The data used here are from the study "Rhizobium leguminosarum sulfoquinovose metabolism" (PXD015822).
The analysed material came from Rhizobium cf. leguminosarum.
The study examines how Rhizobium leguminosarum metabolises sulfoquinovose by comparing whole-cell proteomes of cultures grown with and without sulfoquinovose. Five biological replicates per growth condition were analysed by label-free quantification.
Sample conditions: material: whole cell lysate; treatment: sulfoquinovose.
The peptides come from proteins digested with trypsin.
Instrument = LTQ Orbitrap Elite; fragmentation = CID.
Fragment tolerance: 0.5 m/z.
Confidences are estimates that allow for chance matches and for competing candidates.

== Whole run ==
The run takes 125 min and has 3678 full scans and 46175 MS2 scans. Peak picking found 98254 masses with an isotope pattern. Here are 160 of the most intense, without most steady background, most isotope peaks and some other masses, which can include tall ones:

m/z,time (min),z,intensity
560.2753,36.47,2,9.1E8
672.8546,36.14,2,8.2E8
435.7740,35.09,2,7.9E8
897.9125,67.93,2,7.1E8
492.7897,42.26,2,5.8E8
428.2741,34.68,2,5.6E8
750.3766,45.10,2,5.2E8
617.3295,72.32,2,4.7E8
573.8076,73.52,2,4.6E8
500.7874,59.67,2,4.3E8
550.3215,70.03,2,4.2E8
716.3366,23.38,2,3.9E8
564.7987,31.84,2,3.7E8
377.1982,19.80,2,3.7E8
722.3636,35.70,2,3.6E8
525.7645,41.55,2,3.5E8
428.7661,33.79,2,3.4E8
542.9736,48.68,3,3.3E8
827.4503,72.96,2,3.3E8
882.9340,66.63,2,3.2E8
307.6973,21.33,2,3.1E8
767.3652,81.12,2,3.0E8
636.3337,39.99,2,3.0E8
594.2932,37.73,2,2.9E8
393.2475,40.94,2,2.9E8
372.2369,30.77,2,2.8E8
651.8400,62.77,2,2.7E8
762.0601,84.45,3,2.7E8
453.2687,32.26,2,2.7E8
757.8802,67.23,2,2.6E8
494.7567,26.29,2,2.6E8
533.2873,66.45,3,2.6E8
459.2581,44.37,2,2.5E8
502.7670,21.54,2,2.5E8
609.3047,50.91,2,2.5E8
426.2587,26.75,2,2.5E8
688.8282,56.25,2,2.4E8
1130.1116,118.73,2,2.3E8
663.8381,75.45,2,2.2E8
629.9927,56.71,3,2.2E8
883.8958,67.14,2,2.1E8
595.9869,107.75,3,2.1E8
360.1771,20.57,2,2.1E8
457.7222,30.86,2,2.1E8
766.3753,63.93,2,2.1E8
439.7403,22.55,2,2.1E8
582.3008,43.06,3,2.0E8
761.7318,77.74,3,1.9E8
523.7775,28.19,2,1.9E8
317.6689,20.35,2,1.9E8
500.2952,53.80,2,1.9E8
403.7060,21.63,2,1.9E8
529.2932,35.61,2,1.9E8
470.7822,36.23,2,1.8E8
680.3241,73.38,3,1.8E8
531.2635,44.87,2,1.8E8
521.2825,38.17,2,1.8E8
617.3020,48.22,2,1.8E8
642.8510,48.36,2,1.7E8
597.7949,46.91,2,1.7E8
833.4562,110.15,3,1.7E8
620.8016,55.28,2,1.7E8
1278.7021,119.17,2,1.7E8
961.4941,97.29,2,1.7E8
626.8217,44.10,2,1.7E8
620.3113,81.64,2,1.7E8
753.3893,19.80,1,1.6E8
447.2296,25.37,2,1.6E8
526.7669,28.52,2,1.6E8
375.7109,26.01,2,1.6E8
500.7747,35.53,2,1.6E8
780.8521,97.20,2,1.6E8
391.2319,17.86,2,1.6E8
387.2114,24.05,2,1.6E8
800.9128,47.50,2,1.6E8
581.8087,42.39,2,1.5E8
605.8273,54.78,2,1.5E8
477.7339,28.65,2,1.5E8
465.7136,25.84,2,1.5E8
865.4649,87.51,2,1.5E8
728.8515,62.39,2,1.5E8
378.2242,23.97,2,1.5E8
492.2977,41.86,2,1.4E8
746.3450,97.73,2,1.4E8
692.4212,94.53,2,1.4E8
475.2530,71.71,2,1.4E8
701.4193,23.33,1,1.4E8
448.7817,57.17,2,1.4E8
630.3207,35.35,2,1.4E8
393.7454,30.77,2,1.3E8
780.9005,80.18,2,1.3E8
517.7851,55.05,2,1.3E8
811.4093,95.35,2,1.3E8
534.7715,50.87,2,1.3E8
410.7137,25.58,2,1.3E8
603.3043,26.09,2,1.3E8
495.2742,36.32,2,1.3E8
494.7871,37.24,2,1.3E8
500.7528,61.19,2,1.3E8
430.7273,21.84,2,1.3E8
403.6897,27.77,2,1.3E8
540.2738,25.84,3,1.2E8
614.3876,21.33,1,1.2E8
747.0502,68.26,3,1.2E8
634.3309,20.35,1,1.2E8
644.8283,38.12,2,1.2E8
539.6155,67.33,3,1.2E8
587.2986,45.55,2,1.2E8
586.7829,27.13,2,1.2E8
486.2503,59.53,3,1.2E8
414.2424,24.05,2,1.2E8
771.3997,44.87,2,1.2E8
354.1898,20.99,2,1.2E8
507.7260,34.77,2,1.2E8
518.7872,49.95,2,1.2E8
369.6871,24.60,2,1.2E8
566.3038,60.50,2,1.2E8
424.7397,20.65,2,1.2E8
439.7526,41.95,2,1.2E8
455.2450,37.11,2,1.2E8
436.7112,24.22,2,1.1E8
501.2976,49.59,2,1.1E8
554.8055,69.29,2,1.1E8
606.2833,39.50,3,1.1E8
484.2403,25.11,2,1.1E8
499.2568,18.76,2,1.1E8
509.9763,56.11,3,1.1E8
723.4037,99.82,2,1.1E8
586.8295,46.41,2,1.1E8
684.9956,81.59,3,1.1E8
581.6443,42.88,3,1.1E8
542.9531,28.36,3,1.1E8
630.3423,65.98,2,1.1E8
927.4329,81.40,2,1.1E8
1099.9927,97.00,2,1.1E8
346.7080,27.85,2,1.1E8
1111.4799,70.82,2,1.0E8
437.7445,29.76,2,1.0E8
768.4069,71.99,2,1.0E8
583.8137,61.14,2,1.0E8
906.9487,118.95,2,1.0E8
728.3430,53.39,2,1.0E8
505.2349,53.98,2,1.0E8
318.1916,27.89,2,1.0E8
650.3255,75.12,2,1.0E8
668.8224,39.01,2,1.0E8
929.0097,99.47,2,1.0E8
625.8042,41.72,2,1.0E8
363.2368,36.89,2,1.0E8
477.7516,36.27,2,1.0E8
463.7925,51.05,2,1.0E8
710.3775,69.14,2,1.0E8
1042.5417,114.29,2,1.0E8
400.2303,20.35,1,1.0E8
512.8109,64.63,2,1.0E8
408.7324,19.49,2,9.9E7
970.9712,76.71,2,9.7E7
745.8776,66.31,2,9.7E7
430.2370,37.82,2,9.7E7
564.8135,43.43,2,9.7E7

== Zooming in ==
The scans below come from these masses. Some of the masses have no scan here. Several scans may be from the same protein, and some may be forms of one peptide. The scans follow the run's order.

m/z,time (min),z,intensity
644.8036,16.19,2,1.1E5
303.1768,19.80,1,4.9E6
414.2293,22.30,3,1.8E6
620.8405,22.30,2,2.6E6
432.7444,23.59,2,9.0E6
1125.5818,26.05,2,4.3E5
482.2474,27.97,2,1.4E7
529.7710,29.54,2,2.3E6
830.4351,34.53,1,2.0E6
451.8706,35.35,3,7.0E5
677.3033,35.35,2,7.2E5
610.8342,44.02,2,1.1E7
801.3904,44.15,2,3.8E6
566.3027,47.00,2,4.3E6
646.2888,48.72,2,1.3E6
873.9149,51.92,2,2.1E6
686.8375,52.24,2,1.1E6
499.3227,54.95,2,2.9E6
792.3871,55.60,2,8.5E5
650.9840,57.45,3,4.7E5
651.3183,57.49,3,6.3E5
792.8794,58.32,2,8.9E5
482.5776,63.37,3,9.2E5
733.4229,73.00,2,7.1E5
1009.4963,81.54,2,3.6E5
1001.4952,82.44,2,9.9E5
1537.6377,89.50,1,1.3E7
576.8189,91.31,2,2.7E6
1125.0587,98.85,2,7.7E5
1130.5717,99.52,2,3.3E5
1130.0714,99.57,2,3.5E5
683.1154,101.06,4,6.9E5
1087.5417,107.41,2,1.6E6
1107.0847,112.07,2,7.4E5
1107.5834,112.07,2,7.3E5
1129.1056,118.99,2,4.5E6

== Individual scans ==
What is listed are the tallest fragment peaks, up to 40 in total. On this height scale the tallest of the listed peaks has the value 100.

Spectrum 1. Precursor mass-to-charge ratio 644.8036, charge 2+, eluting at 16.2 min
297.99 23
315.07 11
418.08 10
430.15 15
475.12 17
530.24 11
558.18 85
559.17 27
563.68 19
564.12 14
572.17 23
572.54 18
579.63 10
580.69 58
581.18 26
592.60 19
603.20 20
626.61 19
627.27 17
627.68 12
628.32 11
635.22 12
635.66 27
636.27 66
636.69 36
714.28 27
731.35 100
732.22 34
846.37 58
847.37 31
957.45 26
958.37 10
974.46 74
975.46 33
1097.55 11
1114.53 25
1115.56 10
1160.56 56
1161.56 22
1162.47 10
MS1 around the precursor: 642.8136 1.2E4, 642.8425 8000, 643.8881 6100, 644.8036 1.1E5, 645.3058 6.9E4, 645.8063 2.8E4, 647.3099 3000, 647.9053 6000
Candidate: KWQDQQGQDR
How sure: 0.99
Also possible: none close
Ion assignments: 315.07 -> b2, 418.08 -> y3, 475.12 -> y4, 530.24 -> a4, 558.18 -> b4, 559.17 -> b4 13C, 580.69 -> y9^2+, 603.20 -> y5, 636.27 -> precursor-H2O^2+, 636.69 -> precursor-NH3^2+, 714.28 -> y6-NH3, 731.35 -> y6, 732.22 -> y6 13C, 846.37 -> y7, 847.37 -> y7 13C, 957.45 -> y8-NH3, 958.37 -> y8-NH3 13C, 974.46 -> y8, 975.46 -> y8 13C, 1097.55 -> b9-NH3, 1114.53 -> b9, 1115.56 -> b9 13C, 1160.56 -> y9, 1161.56 -> y9 13C

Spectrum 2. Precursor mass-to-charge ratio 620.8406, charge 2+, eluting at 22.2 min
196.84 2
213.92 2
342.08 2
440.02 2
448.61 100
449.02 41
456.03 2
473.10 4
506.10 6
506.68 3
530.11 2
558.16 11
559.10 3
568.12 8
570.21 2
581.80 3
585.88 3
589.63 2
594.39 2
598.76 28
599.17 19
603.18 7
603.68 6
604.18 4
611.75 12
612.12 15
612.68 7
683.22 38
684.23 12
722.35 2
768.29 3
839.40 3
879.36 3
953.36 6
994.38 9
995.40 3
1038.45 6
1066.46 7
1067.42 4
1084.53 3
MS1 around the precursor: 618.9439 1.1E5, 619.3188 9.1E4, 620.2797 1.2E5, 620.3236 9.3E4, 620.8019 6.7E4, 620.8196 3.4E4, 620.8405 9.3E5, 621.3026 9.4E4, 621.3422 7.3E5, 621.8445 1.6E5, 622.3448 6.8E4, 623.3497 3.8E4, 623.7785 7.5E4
Candidate: TQDGRPIANIR
How sure: 0.50
Also possible: TQDGRPIANLR (0.50)
Leucine and isoleucine cannot be told apart here.
Ion assignments for the leading candidate: 342.08 -> y6^2+, 448.61 -> y8^2+, 473.10 -> y4, 506.10 -> y9^2+, 530.11 -> a5, 558.16 -> b5, 559.10 -> b5 13C, 570.21 -> y10^2+, 611.75 -> precursor-H2O^2+, 683.22 -> y6, 684.23 -> y6 13C, 768.29 -> b7, 879.36 -> y8-NH3, 953.36 -> b9, 994.38 -> y9-NH3, 995.40 -> y9-NH3 13C, 1038.45 -> a10, 1066.46 -> b10, 1067.42 -> b10 13C

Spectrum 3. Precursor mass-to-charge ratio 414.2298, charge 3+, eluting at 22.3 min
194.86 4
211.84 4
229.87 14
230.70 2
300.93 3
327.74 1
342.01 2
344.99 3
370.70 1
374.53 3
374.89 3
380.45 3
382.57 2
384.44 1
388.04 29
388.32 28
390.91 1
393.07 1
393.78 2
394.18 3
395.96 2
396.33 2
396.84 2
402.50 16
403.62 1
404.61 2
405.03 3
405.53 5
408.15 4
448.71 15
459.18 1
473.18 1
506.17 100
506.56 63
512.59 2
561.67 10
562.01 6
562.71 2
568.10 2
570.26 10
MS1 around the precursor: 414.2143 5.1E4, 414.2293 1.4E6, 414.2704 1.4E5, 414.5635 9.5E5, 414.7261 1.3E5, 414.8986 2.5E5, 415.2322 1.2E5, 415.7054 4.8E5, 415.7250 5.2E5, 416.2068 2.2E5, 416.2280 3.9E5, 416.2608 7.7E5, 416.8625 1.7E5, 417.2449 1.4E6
Candidate: TQDGRPIANIR
How sure: 0.50
Also possible: TQDGRPIANLR (0.50)
Leucine and isoleucine cannot be told apart here.
Ion assignments for the leading candidate: 402.50 -> y3 or b4, 448.71 -> y8^2+, 506.17 -> y9^2+, 561.67 -> y10-H2O^2+ or y10-NH3^2+, 570.26 -> y10^2+

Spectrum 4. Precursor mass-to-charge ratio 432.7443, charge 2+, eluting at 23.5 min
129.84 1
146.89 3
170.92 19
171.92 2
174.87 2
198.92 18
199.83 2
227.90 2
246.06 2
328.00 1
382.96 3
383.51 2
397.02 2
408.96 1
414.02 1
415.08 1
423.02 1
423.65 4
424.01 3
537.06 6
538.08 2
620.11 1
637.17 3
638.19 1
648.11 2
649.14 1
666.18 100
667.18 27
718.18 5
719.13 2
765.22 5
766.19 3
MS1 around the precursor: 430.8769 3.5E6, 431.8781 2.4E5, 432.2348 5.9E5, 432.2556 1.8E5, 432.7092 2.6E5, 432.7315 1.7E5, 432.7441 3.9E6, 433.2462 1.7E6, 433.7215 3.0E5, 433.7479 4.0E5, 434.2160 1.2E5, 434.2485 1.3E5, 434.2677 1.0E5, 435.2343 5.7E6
Candidate: VVEQYVK
How sure: 0.99
Also possible: none close
Ion assignments: 146.89 -> y1, 170.92 -> a2, 198.92 -> b2, 382.96 -> y6^2+, 423.65 -> precursor-H2O^2+, 537.06 -> y4, 538.08 -> y4 13C, 666.18 -> y5, 667.18 -> y5 13C, 718.18 -> b6, 719.13 -> b6 13C, 765.22 -> y6, 766.19 -> y6 13C

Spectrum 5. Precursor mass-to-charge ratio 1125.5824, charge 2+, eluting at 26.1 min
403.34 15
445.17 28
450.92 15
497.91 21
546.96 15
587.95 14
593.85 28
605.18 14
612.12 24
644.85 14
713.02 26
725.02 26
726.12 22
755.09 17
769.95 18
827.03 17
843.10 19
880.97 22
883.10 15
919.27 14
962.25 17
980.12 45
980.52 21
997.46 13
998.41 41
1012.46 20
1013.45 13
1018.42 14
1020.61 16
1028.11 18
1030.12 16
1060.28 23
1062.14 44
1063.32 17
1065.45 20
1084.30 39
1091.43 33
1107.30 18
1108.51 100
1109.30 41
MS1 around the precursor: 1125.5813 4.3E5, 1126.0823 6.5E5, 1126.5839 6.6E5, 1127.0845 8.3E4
Candidate: not identified

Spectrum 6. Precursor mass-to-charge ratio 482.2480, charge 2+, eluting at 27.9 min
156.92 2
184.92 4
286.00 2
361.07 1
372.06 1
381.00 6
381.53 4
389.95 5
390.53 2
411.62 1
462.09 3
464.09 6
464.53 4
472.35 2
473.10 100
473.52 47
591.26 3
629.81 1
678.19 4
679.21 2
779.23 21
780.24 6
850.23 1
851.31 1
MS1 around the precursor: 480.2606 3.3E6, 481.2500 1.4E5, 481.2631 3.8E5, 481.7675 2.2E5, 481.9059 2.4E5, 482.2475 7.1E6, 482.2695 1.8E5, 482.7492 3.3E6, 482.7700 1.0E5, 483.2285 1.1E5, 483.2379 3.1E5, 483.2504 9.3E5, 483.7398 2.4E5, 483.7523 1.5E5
Candidate: LATSETWR
How sure: 0.50
Also possible: IATSETWR (0.50)
Leucine and isoleucine cannot be told apart here.
Ion assignments for the leading candidate: 184.92 -> b2, 286.00 -> b3, 361.07 -> y2, 381.00 -> y6-H2O^2+, 389.95 -> y6^2+, 462.09 -> y3, 473.10 -> precursor-H2O^2+, 591.26 -> y4, 678.19 -> y5, 679.21 -> y5 13C, 779.23 -> y6, 780.24 -> y6 13C

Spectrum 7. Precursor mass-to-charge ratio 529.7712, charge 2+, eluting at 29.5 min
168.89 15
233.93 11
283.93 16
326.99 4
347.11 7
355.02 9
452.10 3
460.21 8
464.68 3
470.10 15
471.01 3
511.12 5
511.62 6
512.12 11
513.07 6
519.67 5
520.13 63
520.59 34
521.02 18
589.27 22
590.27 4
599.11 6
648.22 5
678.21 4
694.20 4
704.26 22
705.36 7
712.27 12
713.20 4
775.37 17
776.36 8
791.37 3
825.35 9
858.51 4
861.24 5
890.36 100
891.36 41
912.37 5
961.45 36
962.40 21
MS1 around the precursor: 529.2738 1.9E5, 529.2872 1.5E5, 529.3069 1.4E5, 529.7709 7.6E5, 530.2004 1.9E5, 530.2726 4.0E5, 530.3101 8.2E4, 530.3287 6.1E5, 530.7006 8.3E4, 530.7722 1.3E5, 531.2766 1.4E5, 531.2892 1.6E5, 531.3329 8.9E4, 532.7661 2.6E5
Candidate: PADADEIISK
How sure: 0.99
Also possible: none close
Ion assignments: 168.89 -> b2, 233.93 -> y2, 283.93 -> b3, 326.99 -> a4, 347.11 -> y3, 355.02 -> b4, 452.10 -> b5-H2O, 460.21 -> y4, 470.10 -> b5, 471.01 -> b5 13C, 520.59 -> precursor-H2O^2+, 589.27 -> y5, 590.27 -> y5 13C, 599.11 -> b6, 694.20 -> b7-H2O, 704.26 -> y6, 705.36 -> y6 13C, 712.27 -> b7, 713.20 -> b7 13C, 775.37 -> y7, 776.36 -> y7 13C, 825.35 -> b8, 890.36 -> y8, 891.36 -> y8 13C, 912.37 -> b9, 961.45 -> y9, 962.40 -> y9 13C

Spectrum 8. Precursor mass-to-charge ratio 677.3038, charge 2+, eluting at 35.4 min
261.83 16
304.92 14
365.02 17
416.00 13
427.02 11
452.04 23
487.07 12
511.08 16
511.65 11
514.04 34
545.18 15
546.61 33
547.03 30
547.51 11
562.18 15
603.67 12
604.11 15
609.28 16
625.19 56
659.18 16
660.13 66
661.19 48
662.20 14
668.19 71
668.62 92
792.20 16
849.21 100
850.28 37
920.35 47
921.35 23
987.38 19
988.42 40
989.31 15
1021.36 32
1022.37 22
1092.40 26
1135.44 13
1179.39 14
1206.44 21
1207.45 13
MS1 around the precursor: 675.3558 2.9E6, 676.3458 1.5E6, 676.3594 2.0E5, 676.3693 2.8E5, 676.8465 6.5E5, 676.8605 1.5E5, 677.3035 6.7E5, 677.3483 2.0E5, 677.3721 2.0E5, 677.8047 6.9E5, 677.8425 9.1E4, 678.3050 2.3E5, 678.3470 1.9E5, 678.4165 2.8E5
Candidate: FNATAGMFSHDR
How sure: 0.99
Also possible: none close
Ion assignments: 304.92 -> a3, 416.00 -> b4-H2O, 427.02 -> y3, 487.07 -> b5-H2O, 511.08 -> y9^2+, 514.04 -> y4, 545.18 -> b6-NH3, 546.61 -> y10^2+, 562.18 -> b6, 603.67 -> y11^2+, 668.62 -> precursor-H2O^2+, 792.20 -> y6, 849.21 -> y7, 850.28 -> y7 13C, 920.35 -> y8, 921.35 -> y8 13C, 1021.36 -> y9, 1022.37 -> y9 13C, 1092.40 -> y10, 1179.39 -> b11, 1206.44 -> y11, 1207.45 -> y11 13C

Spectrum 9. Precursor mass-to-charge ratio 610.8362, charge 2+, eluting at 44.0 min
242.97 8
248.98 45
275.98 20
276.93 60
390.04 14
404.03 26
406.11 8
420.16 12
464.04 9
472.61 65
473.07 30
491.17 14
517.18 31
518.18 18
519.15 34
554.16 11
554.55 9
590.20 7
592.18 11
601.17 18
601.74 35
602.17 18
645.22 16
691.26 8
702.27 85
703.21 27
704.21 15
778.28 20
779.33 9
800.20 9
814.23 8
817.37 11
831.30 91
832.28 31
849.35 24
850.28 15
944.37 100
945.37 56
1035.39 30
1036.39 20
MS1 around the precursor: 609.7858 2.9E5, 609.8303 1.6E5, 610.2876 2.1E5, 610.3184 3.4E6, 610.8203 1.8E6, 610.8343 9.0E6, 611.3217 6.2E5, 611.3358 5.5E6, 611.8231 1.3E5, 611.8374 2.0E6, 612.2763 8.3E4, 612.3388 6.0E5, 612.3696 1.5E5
Candidate: LYIEGQLQTR
How sure: 0.99
Also possible: none close
Ion assignments: 248.98 -> a2, 275.98 -> y2, 276.93 -> b2, 390.04 -> b3, 404.03 -> y3, 472.61 -> y8^2+, 491.17 -> a4, 517.18 -> y4, 519.15 -> b4, 554.16 -> y9^2+, 601.74 -> precursor-H2O^2+, 645.22 -> y5, 702.27 -> y6, 703.21 -> y6 13C, 800.20 -> b7-NH3, 814.23 -> y7-NH3, 817.37 -> b7, 831.30 -> y7, 832.28 -> y7 13C, 944.37 -> y8

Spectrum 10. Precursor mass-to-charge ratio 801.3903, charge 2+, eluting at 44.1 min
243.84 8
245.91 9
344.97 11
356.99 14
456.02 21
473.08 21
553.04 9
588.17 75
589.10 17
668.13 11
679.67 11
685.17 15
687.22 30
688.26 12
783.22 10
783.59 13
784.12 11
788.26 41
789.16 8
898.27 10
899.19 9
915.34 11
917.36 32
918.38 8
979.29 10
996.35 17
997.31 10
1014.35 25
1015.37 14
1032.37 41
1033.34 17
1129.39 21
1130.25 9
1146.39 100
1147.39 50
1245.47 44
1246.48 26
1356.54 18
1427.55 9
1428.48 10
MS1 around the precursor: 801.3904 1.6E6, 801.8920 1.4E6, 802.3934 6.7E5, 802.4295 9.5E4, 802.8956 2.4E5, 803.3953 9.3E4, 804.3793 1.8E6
Candidate: GGEIVNDETVDQVAR
How sure: 0.99
Also possible: none close
Ion assignments: 243.84 -> b3, 245.91 -> y2, 344.97 -> y3, 356.99 -> b4, 456.02 -> b5, 473.08 -> y4, 553.04 -> b6-NH3, 588.17 -> y5, 589.10 -> y5 13C, 668.13 -> b7-NH3, 679.67 -> y12^2+, 685.17 -> b7, 687.22 -> y6, 688.26 -> y6 13C, 788.26 -> y7, 789.16 -> y7 13C, 898.27 -> b9-NH3, 915.34 -> b9, 917.36 -> y8, 918.38 -> y8 13C, 996.35 -> b10-H2O, 1014.35 -> b10, 1032.37 -> y9, 1033.34 -> y9 13C, 1129.39 -> b11, 1130.25 -> b11 13C, 1146.39 -> y10, 1147.39 -> y10 13C, 1245.47 -> y11, 1246.48 -> y11 13C, 1356.54 -> b13, 1427.55 -> b14

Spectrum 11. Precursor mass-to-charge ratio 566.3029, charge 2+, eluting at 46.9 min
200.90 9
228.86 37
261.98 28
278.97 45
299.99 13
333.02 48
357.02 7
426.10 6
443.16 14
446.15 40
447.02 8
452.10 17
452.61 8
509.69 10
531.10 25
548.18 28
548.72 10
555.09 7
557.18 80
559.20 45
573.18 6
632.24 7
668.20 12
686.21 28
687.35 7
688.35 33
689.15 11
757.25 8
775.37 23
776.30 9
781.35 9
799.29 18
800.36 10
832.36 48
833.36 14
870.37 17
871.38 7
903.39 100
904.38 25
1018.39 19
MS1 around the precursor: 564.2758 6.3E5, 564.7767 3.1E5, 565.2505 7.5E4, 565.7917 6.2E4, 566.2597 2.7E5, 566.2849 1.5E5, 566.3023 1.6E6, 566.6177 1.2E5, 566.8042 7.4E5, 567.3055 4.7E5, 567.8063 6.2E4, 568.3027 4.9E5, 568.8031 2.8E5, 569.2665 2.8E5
Candidate: IDAGSELLASR
How sure: 0.99
Also possible: none close
Ion assignments: 200.90 -> a2, 228.86 -> b2, 261.98 -> y2, 299.99 -> b3, 333.02 -> y3, 357.02 -> b4, 426.10 -> b5-H2O, 443.16 -> y9-H2O^2+, 446.15 -> y4, 447.02 -> y4 13C, 452.10 -> y9^2+, 509.69 -> y10^2+, 555.09 -> b6-H2O, 557.18 -> precursor-H2O^2+, 559.20 -> y5, 573.18 -> b6, 668.20 -> b7-H2O, 686.21 -> b7, 687.35 -> b7 13C, 688.35 -> y6, 689.15 -> y6 13C, 757.25 -> y7-H2O, 775.37 -> y7, 776.30 -> y7 13C, 781.35 -> b8-H2O, 799.29 -> b8, 800.36 -> b8 13C, 832.36 -> y8, 833.36 -> y8 13C, 870.37 -> b9, 871.38 -> b9 13C, 903.39 -> y9, 904.38 -> y9 13C, 1018.39 -> y10

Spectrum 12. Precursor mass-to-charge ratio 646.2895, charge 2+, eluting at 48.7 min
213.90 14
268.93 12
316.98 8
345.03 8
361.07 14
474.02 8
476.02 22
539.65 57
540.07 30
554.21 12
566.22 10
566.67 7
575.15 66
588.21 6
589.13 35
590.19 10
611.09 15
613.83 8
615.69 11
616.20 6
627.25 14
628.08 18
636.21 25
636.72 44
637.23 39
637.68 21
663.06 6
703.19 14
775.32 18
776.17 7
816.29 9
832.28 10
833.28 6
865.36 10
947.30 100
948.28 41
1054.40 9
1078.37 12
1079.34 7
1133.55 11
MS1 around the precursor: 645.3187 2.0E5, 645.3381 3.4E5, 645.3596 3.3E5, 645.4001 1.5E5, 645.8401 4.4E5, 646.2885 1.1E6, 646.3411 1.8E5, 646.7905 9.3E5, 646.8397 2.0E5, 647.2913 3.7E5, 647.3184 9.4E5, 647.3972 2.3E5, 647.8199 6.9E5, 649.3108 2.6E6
Candidate: AAAMN[+0.9840]GWIDGER
How sure: 0.95
Also possible: none close
Ion assignments: 213.90 -> b3, 316.98 -> a4, 345.03 -> b4, 361.07 -> y3, 474.02 -> y8^2+, 476.02 -> y4, 539.65 -> y9^2+, 566.22 -> y10-H2O^2+, 575.15 -> y10^2+, 589.13 -> y5, 590.19 -> y5 13C, 637.23 -> precursor-H2O^2+, 703.19 -> b7, 775.32 -> y6, 776.17 -> y6 13C, 816.29 -> b8, 832.28 -> y7, 833.28 -> y7 13C, 947.30 -> y8, 948.28 -> y8 13C, 1078.37 -> y9, 1079.34 -> y9 13C

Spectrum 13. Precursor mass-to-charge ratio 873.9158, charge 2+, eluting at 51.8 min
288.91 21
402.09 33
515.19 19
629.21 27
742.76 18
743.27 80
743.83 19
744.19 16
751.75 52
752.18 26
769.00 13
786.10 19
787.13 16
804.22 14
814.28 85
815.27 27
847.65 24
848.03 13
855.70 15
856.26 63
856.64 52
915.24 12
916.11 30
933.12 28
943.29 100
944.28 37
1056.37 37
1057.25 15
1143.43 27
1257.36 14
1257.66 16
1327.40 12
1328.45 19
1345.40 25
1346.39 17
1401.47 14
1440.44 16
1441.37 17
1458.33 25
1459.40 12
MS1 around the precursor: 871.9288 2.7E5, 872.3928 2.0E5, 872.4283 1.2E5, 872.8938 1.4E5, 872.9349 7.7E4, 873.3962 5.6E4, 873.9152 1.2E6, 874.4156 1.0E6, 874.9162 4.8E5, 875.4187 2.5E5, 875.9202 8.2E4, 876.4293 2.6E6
Candidate: DETGSNSLEANNLINR
How sure: 0.99
Also possible: none close
Ion assignments: 288.91 -> y2, 402.09 -> y3, 515.19 -> y4, 629.21 -> y5, 742.76 -> y14-H2O^2+, 743.27 -> y6, 751.75 -> y14^2+, 786.10 -> b8-H2O, 804.22 -> b8, 814.28 -> y7, 815.27 -> y7 13C, 915.24 -> b9-H2O, 916.11 -> b9-NH3, 933.12 -> b9, 943.29 -> y8, 944.28 -> y8 13C, 1056.37 -> y9, 1057.25 -> y9 13C, 1143.43 -> y10, 1257.66 -> y11, 1327.40 -> b13-H2O, 1328.45 -> b13-NH3, 1345.40 -> b13, 1346.39 -> b13 13C, 1401.47 -> y13, 1440.44 -> b14-H2O

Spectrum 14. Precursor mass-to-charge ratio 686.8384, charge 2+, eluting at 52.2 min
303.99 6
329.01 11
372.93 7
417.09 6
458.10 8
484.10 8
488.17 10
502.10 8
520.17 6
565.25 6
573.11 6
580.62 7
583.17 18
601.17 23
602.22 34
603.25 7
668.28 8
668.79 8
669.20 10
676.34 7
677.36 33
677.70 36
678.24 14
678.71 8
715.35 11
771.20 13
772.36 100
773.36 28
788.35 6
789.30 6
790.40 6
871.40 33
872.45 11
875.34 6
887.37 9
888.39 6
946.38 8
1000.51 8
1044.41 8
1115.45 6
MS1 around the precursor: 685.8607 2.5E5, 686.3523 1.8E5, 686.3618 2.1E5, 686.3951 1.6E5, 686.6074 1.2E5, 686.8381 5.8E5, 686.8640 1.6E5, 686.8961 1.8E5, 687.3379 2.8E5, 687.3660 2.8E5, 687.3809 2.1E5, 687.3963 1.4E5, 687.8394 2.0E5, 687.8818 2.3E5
Candidate: AGEDEVGLNALER
How sure: 0.99
Also possible: none close
Ion assignments: 303.99 -> y2, 372.93 -> b4, 417.09 -> y3, 484.10 -> b5-H2O, 488.17 -> y4, 502.10 -> b5, 573.11 -> a6, 583.17 -> b6-H2O, 601.17 -> b6, 602.22 -> y5, 603.25 -> y5 13C, 677.70 -> precursor-H2O^2+, 715.35 -> y6, 771.20 -> b8, 772.36 -> y7, 773.36 -> y7 13C, 871.40 -> y8, 872.45 -> y8 13C, 1000.51 -> y9, 1115.45 -> y10

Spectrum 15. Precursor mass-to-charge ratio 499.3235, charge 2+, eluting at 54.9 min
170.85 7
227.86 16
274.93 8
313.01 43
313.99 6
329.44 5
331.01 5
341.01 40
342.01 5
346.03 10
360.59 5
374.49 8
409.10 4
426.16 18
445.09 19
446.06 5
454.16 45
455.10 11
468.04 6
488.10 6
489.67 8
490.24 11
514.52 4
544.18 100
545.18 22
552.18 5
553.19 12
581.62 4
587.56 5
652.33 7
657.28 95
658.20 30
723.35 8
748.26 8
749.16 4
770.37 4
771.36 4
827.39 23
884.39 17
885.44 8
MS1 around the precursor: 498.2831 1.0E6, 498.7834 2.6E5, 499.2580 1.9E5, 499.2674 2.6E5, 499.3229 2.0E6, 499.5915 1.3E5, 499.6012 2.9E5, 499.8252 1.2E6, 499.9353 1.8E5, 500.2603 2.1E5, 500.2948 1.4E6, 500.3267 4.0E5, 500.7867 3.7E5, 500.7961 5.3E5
Candidate: LGGLIVVAGAK
How sure: 0.99
Also possible: none close
Ion assignments: 170.85 -> b2, 227.86 -> b3, 274.93 -> y3, 313.01 -> a4, 341.01 -> b4, 346.03 -> y4, 426.16 -> a5, 445.09 -> y5, 446.06 -> y5 13C, 454.16 -> b5, 455.10 -> b5 13C, 490.24 -> precursor-H2O^2+, 544.18 -> y6, 545.18 -> y6 13C, 553.19 -> b6, 652.33 -> b7, 657.28 -> y7, 658.20 -> y7 13C, 723.35 -> b8, 770.37 -> y8, 827.39 -> y9, 884.39 -> y10, 885.44 -> y10 13C

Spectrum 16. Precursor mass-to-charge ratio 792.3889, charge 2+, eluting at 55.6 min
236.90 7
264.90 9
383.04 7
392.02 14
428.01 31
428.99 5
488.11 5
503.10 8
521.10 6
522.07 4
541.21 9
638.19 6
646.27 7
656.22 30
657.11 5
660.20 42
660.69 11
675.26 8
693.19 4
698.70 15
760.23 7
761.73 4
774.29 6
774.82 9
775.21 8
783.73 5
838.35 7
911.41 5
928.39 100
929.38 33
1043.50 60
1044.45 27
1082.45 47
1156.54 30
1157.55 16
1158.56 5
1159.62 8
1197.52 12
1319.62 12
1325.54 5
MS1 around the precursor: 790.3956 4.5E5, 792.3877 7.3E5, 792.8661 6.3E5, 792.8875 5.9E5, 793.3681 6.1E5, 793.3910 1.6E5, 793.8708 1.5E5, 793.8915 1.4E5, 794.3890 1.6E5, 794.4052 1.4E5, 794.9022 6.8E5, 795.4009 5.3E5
Candidate: TYYIDPANGTEAIR
How sure: 0.50
Also possible: TYYLDPANGTEAIR (0.50)
Leucine and isoleucine cannot be told apart here.
Ion assignments for the leading candidate: 236.90 -> a2, 264.90 -> b2, 428.01 -> b3, 428.99 -> b3 13C, 488.11 -> y4, 541.21 -> b4, 638.19 -> b5-H2O, 646.27 -> y6, 656.22 -> b5, 657.11 -> b5 13C, 660.20 -> y12^2+, 760.23 -> y7, 911.41 -> y9-NH3, 928.39 -> y9, 929.38 -> y9 13C, 1043.50 -> y10, 1044.45 -> y10 13C, 1156.54 -> y11, 1157.55 -> y11 13C, 1197.52 -> a11, 1319.62 -> y12

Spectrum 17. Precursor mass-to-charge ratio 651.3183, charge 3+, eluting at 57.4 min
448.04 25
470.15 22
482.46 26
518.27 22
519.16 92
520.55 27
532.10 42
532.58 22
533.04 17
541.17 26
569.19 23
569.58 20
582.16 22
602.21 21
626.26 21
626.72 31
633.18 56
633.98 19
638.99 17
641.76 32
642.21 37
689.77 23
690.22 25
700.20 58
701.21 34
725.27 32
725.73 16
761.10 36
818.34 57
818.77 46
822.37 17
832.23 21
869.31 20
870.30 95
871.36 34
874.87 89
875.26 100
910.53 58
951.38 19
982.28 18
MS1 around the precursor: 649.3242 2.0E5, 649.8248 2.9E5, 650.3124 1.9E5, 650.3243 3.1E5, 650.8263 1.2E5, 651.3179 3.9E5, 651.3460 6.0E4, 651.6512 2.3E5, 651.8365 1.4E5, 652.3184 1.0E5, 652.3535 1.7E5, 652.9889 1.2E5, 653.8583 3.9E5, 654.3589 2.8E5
Candidate: MALDAAGHQSVGIMSYATK as its M+1 isotope
How sure: 0.99
Also possible: none close
Ion assignments: 448.04 -> b9^2+, 541.17 -> b11^2+, 569.19 -> y5, 626.72 -> b13^2+, 690.22 -> y13^2+, 700.20 -> y6, 701.21 -> y6 13C, 725.27 -> y14^2+, 761.10 -> y15^2+, 818.34 -> y16^2+, 870.30 -> y8, 871.36 -> y8 13C, 875.26 -> y17^2+, 910.53 -> y18^2+, 982.28 -> b10

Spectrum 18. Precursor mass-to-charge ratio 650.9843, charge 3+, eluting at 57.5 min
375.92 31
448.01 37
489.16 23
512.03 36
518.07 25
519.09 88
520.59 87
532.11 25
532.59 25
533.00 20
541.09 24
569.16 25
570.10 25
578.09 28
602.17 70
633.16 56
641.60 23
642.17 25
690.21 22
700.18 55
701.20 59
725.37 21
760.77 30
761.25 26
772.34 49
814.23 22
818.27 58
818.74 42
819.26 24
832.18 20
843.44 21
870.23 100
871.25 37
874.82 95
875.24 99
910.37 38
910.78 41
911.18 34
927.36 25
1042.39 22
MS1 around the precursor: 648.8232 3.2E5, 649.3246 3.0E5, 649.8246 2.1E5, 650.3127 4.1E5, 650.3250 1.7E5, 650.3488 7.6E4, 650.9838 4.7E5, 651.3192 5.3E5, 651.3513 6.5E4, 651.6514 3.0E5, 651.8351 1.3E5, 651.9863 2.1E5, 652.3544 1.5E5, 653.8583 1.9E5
Candidate: MALDAAGHQSVGIMSYATK
How sure: 0.99
Also possible: none close
Ion assignments: 541.09 -> b11^2+, 569.16 -> y5, 570.10 -> b12^2+, 690.21 -> y13^2+, 700.18 -> y6, 725.37 -> y14^2+, 760.77 -> y15^2+, 818.27 -> y16^2+, 843.44 -> b17-H2O^2+, 870.23 -> y8, 871.25 -> y8 13C, 875.24 -> y17^2+, 910.78 -> y18^2+

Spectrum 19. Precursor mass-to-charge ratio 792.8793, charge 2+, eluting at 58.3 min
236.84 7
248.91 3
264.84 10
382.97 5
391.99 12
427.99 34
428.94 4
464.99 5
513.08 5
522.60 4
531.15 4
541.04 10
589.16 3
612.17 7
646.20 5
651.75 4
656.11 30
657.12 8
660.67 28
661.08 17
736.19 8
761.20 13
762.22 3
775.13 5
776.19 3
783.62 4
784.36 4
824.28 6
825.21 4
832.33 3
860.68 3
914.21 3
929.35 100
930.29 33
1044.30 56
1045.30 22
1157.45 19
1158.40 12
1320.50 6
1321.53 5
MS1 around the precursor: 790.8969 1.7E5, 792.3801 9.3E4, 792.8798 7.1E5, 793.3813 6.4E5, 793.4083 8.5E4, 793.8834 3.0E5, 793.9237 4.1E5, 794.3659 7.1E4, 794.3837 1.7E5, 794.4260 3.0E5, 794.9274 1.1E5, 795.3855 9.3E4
Candidate: TYYIDPAN[+0.9840]GTEAIR
How sure: 0.65
Also possible: TYYLDPAN[+0.9840]GTEAIR (0.35)
Leucine and isoleucine cannot be told apart here.
Ion assignments for the leading candidate: 236.84 -> a2, 264.84 -> b2, 427.99 -> b3, 428.94 -> b3 13C, 464.99 -> y9^2+, 513.08 -> a4, 522.60 -> y10^2+, 541.04 -> b4, 589.16 -> y5, 646.20 -> y6, 651.75 -> y12-H2O^2+, 656.11 -> b5, 657.12 -> b5 13C, 660.67 -> y12^2+, 736.19 -> b6-NH3, 761.20 -> y7, 762.22 -> y7 13C, 783.62 -> precursor-H2O^2+, 824.28 -> b7, 825.21 -> b7 13C, 832.33 -> y8, 929.35 -> y9, 930.29 -> y9 13C, 1044.30 -> y10, 1045.30 -> y10 13C, 1157.45 -> y11, 1158.40 -> y11 13C, 1320.50 -> y12, 1321.53 -> y12 13C

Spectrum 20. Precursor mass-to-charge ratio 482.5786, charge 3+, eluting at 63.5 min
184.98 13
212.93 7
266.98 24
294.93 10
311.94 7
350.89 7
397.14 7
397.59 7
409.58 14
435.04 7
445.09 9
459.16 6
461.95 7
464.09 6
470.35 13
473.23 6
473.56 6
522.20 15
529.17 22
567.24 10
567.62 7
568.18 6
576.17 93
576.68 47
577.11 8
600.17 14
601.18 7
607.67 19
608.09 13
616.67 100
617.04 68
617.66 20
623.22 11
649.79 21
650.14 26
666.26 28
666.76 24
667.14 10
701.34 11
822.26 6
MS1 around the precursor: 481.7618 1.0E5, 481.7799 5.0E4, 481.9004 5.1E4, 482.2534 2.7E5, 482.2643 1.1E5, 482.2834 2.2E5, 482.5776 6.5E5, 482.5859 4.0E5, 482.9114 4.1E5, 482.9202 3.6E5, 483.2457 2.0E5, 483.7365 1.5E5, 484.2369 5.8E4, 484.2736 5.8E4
Candidate: FFWHDLAGEPVK
How sure: 0.98
Also possible: none close
Ion assignments: 266.98 -> a2, 294.93 -> b2, 459.16 -> b7^2+, 529.17 -> y5, 567.24 -> y10-H2O^2+, 576.17 -> y10^2+, 600.17 -> y6 or b4-H2O, 649.79 -> y11^2+

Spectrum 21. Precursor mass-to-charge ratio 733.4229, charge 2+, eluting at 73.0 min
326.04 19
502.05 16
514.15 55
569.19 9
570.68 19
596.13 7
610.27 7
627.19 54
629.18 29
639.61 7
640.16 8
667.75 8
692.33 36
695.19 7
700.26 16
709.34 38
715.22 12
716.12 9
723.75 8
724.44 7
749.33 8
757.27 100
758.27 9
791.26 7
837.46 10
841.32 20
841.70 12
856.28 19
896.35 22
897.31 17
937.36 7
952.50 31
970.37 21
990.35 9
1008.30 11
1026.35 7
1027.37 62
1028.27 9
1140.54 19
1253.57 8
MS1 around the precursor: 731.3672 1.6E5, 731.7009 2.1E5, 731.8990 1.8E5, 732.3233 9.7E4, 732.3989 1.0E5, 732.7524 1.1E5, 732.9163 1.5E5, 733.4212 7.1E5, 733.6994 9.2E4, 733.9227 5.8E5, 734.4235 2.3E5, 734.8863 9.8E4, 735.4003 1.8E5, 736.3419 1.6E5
Candidate: VILIGNVGADPEIR
How sure: 0.99
Also possible: none close
Ion assignments: 326.04 -> b3, 514.15 -> y4, 570.68 -> y11^2+, 610.27 -> b6, 627.19 -> y12^2+, 629.18 -> y5, 692.33 -> b7-NH3, 700.26 -> y6, 709.34 -> b7, 724.44 -> precursor-H2O^2+, 749.33 -> b8-NH3, 757.27 -> y7, 758.27 -> y7 13C, 837.46 -> b9, 856.28 -> y8, 952.50 -> b10, 970.37 -> y9, 1027.37 -> y10, 1028.27 -> y10 13C, 1140.54 -> y11, 1253.57 -> y12

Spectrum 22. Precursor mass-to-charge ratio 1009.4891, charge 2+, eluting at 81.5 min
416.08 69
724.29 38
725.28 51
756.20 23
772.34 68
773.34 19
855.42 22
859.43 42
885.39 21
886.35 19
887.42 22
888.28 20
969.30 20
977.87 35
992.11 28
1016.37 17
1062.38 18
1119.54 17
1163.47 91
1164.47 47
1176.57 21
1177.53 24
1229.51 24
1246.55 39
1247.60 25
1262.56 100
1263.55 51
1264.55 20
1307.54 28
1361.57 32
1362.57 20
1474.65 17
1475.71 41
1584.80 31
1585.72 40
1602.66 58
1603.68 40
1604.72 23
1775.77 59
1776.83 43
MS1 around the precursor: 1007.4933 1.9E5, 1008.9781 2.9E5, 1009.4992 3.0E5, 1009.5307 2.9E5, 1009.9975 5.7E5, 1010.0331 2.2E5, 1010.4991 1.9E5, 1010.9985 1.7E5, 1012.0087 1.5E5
Candidate: APTSWNVVFEEQTLPDGK
How sure: 0.90
Also possible: none close
Ion assignments: 416.08 -> y4, 756.20 -> b7, 855.42 -> b8, 887.42 -> y8, 1016.37 -> y9, 1163.47 -> y10, 1164.47 -> y10 13C, 1262.56 -> y11, 1263.55 -> y11 13C, 1361.57 -> y12, 1362.57 -> y12 13C, 1475.71 -> y13, 1602.66 -> b14, 1603.68 -> b14 13C

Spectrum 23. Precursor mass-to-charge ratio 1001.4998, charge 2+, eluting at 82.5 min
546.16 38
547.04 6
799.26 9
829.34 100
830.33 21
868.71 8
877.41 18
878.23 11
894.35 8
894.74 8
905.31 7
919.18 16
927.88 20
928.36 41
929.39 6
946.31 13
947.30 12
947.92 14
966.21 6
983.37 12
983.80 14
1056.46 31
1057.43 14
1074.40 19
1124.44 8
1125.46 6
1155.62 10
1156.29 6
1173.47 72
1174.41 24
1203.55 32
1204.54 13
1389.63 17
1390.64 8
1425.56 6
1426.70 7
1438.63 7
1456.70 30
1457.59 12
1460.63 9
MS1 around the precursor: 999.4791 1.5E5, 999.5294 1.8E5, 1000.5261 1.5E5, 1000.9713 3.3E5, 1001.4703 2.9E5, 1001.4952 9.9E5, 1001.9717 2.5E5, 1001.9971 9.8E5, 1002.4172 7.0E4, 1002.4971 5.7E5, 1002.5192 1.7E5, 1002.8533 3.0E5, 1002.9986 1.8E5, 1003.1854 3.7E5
Candidate: VQGDAAAWFGAVPSVPAAC[+57.0215]K
How sure: 0.90
Also possible: none close
Ion assignments: 546.16 -> y5, 547.04 -> y5 13C, 799.26 -> b8, 829.34 -> y8, 830.33 -> y8 13C, 928.36 -> y9, 946.31 -> b9, 1056.46 -> y11, 1074.40 -> b11, 1173.47 -> b12, 1174.41 -> b12 13C, 1203.55 -> y12, 1204.54 -> y12 13C, 1389.63 -> y13, 1390.64 -> y13 13C, 1438.63 -> b15-H2O, 1456.70 -> b15, 1457.59 -> b15 13C, 1460.63 -> y14

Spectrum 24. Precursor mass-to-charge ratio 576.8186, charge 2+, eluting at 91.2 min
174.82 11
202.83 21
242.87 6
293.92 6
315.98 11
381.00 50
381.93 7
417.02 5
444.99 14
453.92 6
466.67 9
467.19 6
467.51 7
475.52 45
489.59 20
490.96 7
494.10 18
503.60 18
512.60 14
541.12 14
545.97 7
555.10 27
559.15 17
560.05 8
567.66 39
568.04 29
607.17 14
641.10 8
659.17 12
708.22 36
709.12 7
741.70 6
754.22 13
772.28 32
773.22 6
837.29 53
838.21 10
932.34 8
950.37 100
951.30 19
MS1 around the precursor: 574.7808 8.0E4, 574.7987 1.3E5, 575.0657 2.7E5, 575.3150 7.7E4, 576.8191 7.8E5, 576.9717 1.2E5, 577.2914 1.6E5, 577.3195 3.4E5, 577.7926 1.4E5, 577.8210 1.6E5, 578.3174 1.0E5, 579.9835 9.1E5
Candidate: AMLETLLSFK
How sure: 0.99
Also possible: none close
Ion assignments: 174.82 -> a2, 202.83 -> b2, 293.92 -> y2, 315.98 -> b3, 381.00 -> y3, 381.93 -> y3 13C, 417.02 -> a4, 444.99 -> b4, 466.67 -> y8-H2O^2+, 475.52 -> y8^2+, 494.10 -> y4, 541.12 -> y9^2+, 545.97 -> b5, 567.66 -> precursor-H2O^2+, 607.17 -> y5, 641.10 -> b6-H2O, 659.17 -> b6, 708.22 -> y6, 709.12 -> y6 13C, 754.22 -> b7-H2O, 772.28 -> b7, 773.22 -> b7 13C, 837.29 -> y7, 838.21 -> y7 13C, 932.34 -> y8-H2O, 950.37 -> y8, 951.30 -> y8 13C

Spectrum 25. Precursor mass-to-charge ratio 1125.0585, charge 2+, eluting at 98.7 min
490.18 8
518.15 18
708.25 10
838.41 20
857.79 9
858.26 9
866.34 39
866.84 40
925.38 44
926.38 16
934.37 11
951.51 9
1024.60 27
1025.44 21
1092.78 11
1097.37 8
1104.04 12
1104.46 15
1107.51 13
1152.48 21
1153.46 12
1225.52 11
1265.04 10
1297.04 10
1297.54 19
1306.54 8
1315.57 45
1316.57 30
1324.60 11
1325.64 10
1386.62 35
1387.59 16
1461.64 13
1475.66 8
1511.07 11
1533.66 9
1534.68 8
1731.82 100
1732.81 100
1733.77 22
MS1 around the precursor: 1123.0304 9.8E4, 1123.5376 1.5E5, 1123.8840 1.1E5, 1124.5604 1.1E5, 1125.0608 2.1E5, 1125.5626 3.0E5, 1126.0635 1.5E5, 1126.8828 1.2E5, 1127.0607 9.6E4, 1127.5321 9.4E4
Candidate: EAFGLPTFAYQVSGEYTQIK
How sure: 0.99
Also possible: none close
Ion assignments: 490.18 -> a5, 518.15 -> b5, 838.41 -> y7, 866.84 -> y15^2+, 925.38 -> y8, 926.38 -> y8 13C, 934.37 -> b9, 951.51 -> y17^2+, 1024.60 -> y9, 1025.44 -> y9 13C, 1097.37 -> b10, 1152.48 -> y10, 1153.46 -> y10 13C, 1225.52 -> b11, 1297.54 -> y11-H2O, 1306.54 -> b12-H2O, 1315.57 -> y11, 1316.57 -> y11 13C, 1324.60 -> b12, 1325.64 -> b12 13C, 1386.62 -> y12, 1387.59 -> y12 13C, 1533.66 -> y13, 1534.68 -> y13 13C, 1731.82 -> y15, 1732.81 -> y15 13C

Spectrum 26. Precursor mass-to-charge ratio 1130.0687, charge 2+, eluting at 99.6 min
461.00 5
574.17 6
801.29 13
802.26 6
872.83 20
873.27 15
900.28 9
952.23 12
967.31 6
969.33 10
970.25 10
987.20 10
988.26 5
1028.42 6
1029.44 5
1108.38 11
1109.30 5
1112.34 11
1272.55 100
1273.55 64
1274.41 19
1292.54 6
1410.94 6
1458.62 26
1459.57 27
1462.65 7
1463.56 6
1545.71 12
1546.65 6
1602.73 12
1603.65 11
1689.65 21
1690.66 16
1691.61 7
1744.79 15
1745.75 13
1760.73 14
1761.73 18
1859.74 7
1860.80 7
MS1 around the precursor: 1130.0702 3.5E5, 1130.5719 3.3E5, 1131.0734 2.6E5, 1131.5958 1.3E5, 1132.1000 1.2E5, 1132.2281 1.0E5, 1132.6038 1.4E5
Candidate: NEGVVASGSWPFQVNLLQADK
How sure: 0.99
Also possible: none close
Ion assignments: 461.00 -> y4, 574.17 -> y5, 801.29 -> y7 or b9, 900.28 -> y8, 969.33 -> b10-H2O, 970.25 -> b10-NH3, 987.20 -> b10, 988.26 -> b10 13C, 1028.42 -> y9, 1029.44 -> y9 13C, 1272.55 -> y11, 1273.55 -> y11 13C, 1458.62 -> y12, 1459.57 -> y12 13C, 1545.71 -> y13, 1546.65 -> y13 13C, 1602.73 -> y14, 1603.65 -> y14 13C, 1689.65 -> y15, 1690.66 -> y15 13C, 1760.73 -> y16, 1761.73 -> y16 13C, 1859.74 -> y17, 1860.80 -> y17 13C

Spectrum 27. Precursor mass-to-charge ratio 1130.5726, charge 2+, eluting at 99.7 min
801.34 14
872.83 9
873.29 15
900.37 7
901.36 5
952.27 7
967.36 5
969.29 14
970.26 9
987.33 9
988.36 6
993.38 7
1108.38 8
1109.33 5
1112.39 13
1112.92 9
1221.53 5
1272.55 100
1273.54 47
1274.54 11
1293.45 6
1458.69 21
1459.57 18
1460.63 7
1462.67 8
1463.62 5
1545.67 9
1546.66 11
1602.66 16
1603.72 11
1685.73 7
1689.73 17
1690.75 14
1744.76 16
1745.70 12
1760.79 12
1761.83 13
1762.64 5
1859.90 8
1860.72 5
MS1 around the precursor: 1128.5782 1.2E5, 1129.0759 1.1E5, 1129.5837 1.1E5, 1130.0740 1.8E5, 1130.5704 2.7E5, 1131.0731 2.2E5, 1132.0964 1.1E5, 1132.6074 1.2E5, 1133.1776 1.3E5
Candidate: NEGVVASGSWPFQVNLLQADK as its M+1 isotope
How sure: 0.95
Also possible: none close
Ion assignments: 801.34 -> y7 or b9, 900.37 -> y8, 901.36 -> y8 13C, 969.29 -> b10-H2O, 970.26 -> b10-H2O 13C, 987.33 -> b10, 988.36 -> b10 13C, 1272.55 -> y11, 1273.54 -> y11 13C, 1458.69 -> y12, 1459.57 -> y12 13C, 1545.67 -> y13, 1602.66 -> y14, 1603.72 -> y14 13C, 1685.73 -> b16, 1689.73 -> y15, 1690.75 -> y15 13C, 1760.79 -> y16, 1761.83 -> y16 13C, 1859.90 -> y17, 1860.72 -> y17 13C

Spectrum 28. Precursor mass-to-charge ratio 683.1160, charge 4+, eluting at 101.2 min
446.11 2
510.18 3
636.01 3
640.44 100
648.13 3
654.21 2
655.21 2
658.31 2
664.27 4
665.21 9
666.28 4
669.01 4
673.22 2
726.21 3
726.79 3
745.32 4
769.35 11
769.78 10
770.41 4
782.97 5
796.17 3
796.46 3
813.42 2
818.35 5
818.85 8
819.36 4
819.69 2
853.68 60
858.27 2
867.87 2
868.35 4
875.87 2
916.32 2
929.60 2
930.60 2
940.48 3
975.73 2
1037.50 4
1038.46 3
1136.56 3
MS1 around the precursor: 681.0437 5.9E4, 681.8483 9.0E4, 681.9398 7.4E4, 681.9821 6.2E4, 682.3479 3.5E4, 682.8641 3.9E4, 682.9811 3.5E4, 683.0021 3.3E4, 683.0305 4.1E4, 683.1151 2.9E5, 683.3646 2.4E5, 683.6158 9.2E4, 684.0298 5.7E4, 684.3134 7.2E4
Candidate: AVPNIGIITDVALDPFTSHGHDGILR as its M+1 isotope
How sure: 0.90
Also possible: none close
Ion assignments: 665.21 -> b7, 666.28 -> b7 13C, 782.97 -> y14^2+, 853.68 -> y24^3+

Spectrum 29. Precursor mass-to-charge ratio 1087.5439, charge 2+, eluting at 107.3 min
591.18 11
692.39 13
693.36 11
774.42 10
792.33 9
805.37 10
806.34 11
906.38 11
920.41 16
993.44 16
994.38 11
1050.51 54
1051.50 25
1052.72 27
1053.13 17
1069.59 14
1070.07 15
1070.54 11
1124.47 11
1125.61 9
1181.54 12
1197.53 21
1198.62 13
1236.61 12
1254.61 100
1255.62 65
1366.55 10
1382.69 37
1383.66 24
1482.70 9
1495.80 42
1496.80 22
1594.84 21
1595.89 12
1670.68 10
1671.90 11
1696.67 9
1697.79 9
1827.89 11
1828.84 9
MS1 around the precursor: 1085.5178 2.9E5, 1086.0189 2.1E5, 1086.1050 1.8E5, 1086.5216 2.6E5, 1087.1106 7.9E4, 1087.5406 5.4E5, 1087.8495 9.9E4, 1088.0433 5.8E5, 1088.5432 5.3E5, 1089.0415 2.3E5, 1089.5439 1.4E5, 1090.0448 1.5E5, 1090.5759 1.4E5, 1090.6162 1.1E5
Candidate: YSTEVVLQGFGSTLTMLDGR
How sure: 0.99
Also possible: none close
Ion assignments: 591.18 -> y5, 692.39 -> y6, 774.42 -> b7-H2O, 792.33 -> b7, 805.37 -> y7, 906.38 -> y8, 920.41 -> b8, 993.44 -> y9, 994.38 -> y9 13C, 1050.51 -> y10, 1051.50 -> y10 13C, 1124.47 -> b10, 1125.61 -> b10 13C, 1181.54 -> b11, 1197.53 -> y11, 1198.62 -> y11 13C, 1236.61 -> y12-H2O, 1254.61 -> y12, 1255.62 -> y12 13C, 1382.69 -> y13, 1383.66 -> y13 13C, 1482.70 -> b14, 1495.80 -> y14, 1496.80 -> y14 13C, 1594.84 -> y15, 1595.89 -> y15 13C, 1827.89 -> b17, 1828.84 -> b17 13C

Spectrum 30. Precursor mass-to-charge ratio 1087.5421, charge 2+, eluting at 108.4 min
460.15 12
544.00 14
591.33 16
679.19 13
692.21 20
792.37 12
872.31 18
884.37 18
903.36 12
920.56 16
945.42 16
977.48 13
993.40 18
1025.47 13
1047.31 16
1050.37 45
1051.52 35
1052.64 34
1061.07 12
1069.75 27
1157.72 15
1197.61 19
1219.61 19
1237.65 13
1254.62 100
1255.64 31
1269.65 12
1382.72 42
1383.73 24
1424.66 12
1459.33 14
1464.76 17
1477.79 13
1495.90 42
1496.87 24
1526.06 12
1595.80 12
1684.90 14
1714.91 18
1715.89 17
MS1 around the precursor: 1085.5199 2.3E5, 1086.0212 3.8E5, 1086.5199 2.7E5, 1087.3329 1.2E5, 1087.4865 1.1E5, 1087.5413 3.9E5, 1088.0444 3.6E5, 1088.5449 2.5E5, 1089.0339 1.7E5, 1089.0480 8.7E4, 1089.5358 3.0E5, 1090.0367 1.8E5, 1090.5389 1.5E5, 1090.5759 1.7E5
The same precursor as scan 29. The peaks in common include scan 29's b8, y5, y9, y10, y11, y12, y13 and y14.
Candidate: YSTEVVLQGFGSTLTMLDGR
How sure: 0.90
Also possible: none close
Ion assignments: 460.15 -> y4, 591.33 -> y5, 679.19 -> b6, 692.21 -> y6 or y13^2+, 792.37 -> b7, 903.36 -> b8-NH3, 920.56 -> b8, 977.48 -> b9, 993.40 -> y9, 1050.37 -> y10, 1051.52 -> y10 13C, 1197.61 -> y11, 1237.65 -> y12-NH3, 1254.62 -> y12, 1255.64 -> y12 13C, 1382.72 -> y13, 1383.73 -> y13 13C, 1464.76 -> b14-H2O, 1477.79 -> y14-H2O, 1495.90 -> y14, 1496.87 -> y14 13C, 1714.91 -> b16, 1715.89 -> b16 13C

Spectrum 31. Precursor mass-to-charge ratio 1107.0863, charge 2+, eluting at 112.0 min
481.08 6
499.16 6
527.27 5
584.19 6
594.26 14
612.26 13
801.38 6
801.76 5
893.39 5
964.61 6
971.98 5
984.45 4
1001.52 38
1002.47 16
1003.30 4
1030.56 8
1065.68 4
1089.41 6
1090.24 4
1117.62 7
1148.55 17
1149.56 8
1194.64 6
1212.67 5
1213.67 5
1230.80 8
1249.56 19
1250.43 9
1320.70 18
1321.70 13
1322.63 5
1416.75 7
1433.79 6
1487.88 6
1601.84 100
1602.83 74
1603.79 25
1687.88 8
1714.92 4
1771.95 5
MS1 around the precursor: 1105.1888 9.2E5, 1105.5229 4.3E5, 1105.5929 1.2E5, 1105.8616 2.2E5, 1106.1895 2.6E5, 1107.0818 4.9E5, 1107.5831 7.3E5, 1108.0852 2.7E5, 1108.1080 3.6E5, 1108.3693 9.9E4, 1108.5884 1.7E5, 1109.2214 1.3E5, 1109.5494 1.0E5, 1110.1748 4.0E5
Candidate: EAAGLGIPALATFPNIEMELR
How sure: 0.60
Also possible: EAAGLGIPAIATFPNIEMELR (0.30)
Leucine and isoleucine cannot be told apart here.
Ion assignments for the leading candidate: 481.08 -> b6-H2O, 499.16 -> b6, 584.19 -> a7, 594.26 -> b7-H2O, 612.26 -> b7, 801.38 -> y14^2+, 893.39 -> b10, 964.61 -> b11, 984.45 -> y8-NH3, 1001.52 -> y8, 1002.47 -> y8 13C, 1065.68 -> b12, 1148.55 -> y9, 1149.56 -> y9 13C, 1194.64 -> b13-H2O, 1212.67 -> b13, 1249.56 -> y10, 1250.43 -> y10 13C, 1320.70 -> y11, 1321.70 -> y11 13C, 1416.75 -> y12-NH3, 1433.79 -> y12, 1487.88 -> y13-NH3, 1601.84 -> y14, 1602.83 -> y14 13C, 1714.92 -> y15, 1771.95 -> y16

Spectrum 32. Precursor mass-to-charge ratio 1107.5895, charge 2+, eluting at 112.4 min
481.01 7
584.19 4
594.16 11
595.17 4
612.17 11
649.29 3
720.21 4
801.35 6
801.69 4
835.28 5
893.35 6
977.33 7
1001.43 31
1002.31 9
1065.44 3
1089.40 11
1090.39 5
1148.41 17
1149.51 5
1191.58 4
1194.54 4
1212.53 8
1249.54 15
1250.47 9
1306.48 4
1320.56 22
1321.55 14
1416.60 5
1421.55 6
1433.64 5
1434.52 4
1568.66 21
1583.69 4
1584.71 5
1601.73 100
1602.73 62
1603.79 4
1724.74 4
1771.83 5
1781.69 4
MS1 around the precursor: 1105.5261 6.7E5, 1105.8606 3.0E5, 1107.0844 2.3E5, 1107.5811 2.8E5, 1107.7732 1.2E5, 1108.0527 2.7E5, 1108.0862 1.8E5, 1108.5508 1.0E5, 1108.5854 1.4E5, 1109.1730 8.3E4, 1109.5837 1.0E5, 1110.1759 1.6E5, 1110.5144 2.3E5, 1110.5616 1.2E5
Candidate: EAAGLGIPALATFPNIEMELR as its M+1 isotope
How sure: 0.60
Also possible: EAAGLGIPAIATFPNIEMELR as its M+1 isotope (0.30)
Leucine and isoleucine cannot be told apart here.
Ion assignments for the leading candidate: 481.01 -> b6-H2O, 584.19 -> a7, 594.16 -> b7-H2O, 612.17 -> b7, 801.35 -> y14^2+, 893.35 -> b10, 1001.43 -> y8, 1002.31 -> y8 13C, 1065.44 -> b12, 1148.41 -> y9, 1149.51 -> y9 13C, 1194.54 -> b13-H2O, 1212.53 -> b13, 1249.54 -> y10, 1250.47 -> y10 13C, 1320.56 -> y11, 1321.55 -> y11 13C, 1416.60 -> y12-NH3, 1433.64 -> y12, 1434.52 -> y12 13C, 1583.69 -> y14-H2O, 1584.71 -> y14-NH3, 1601.73 -> y14, 1602.73 -> y14 13C, 1771.83 -> y16

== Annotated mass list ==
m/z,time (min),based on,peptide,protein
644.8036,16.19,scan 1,KWQDQQGQDR,Single-stranded DNA-binding protein (A0A1L3Z888)
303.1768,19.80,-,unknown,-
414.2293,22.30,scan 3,TQDGRPIANIR (I or L uncertain),Single-stranded DNA-binding protein (A0A1L3Z888)
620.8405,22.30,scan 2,TQDGRPIANIR (I or L uncertain),Single-stranded DNA-binding protein (A0A1L3Z888)
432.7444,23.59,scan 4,VVEQYVK,Single-stranded DNA-binding protein (A0A1L3Z888)
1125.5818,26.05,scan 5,unknown,-
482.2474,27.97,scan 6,LATSETWR (I or L uncertain),Single-stranded DNA-binding protein (A0A1L3Z888)
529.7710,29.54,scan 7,PADADEIISK,Methyltransferase (A0A6P0BDA2)
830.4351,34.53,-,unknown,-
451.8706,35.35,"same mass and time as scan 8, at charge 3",FNATAGMFSHDR,Methyltransferase (A0A6P0BDA2)
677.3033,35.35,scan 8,FNATAGMFSHDR,Methyltransferase (A0A6P0BDA2)
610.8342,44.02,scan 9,LYIEGQLQTR,Single-stranded DNA-binding protein (A0A1L3Z888)
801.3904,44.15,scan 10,GGEIVNDETVDQVAR,hemB
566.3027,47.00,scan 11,IDAGSELLASR,Methyltransferase (A0A6P0BDA2)
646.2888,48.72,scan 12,AAAMN[+0.9840]GWIDGER,hemB
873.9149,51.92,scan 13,DETGSNSLEANNLINR,hemB
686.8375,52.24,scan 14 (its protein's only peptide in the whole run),AGEDEVGLNALER,Chain-length determining protein (A0A1B1C5F5) (rests on one peptide)
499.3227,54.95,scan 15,LGGLIVVAGAK,Methyltransferase (A0A6P0BDA2)
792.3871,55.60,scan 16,TYYIDPANGTEAIR (I or L uncertain),hemB
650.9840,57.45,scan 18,MALDAAGHQSVGIMSYATK,hemB
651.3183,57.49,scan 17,MALDAAGHQSVGIMSYATK as its M+1 isotope,hemB
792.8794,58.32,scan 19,TYYIDPAN[+0.9840]GTEAIR (I or L uncertain),hemB
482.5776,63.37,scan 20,FFWHDLAGEPVK,Methyltransferase (A0A6P0BDA2)
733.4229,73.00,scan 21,VILIGNVGADPEIR,Single-stranded DNA-binding protein (A0A1L3Z888)
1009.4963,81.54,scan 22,APTSWNVVFEEQTLPDGK,Putative spermidine/putrescine transport system substrate-binding protein (A0A7X0DVB5)
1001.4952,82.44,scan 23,VQGDAAAWFGAVPSVPAAC[+57.0215]K,Putative spermidine/putrescine transport system substrate-binding protein (A0A7X0DVB5)
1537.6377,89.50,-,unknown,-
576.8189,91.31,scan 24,AMLETLLSFK,hemB
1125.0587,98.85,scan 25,EAFGLPTFAYQVSGEYTQIK,hemB
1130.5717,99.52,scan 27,NEGVVASGSWPFQVNLLQADK as its M+1 isotope,Putative spermidine/putrescine transport system substrate-binding protein (A0A7X0DVB5)
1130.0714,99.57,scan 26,NEGVVASGSWPFQVNLLQADK,Putative spermidine/putrescine transport system substrate-binding protein (A0A7X0DVB5)
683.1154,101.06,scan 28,AVPNIGIITDVALDPFTSHGHDGILR as its M+1 isotope,hemB
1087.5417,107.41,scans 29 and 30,YSTEVVLQGFGSTLTMLDGR,Single-stranded DNA-binding protein (A0A1L3Z888)
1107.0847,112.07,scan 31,EAAGLGIPALATFPNIEMELR (I or L uncertain),hemB
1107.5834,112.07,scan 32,EAAGLGIPALATFPNIEMELR as its M+1 isotope (I or L uncertain),hemB
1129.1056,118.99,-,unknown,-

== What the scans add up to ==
- Scans 1, 2, 3, 4, 6, 9, 21, 29 and 30: 7 peptides of Single-stranded DNA-binding protein (BMW22_09110, A0A1L3Z888, Rhizobium leguminosarum). These scans cover residues 8-21, 23-41, 67-73 and 78-117 of its 171 residues.
- Scans 7, 8, 11, 15 and 20: 5 peptides of Methyltransferase (GR204_24500, A0A6P0BDA2, Rhizobium leguminosarum). These scans cover residues 102-112, 146-155, 167-189 and 250-261 of its 338 residues.
- Scans 10, 12, 13, 16, 17, 18, 19, 24, 25, 28, 31 and 32: 9 peptides of Delta-aminolevulinic acid dehydratase (hemB, A0A7Y2R2B6, Rhizobium laguerreae). These scans cover residues 76-112, 120-160, 188-206, 231-244 and 274-315 of its 337 residues.
- Scans 22, 23, 26 and 27: 3 peptides of Putative spermidine/putrescine transport system substrate-binding protein (GGE66_003201, A0A7X0DVB5, Rhizobium leguminosarum). These scans cover residues 162-179, 251-271 and 314-333 of its 387 residues.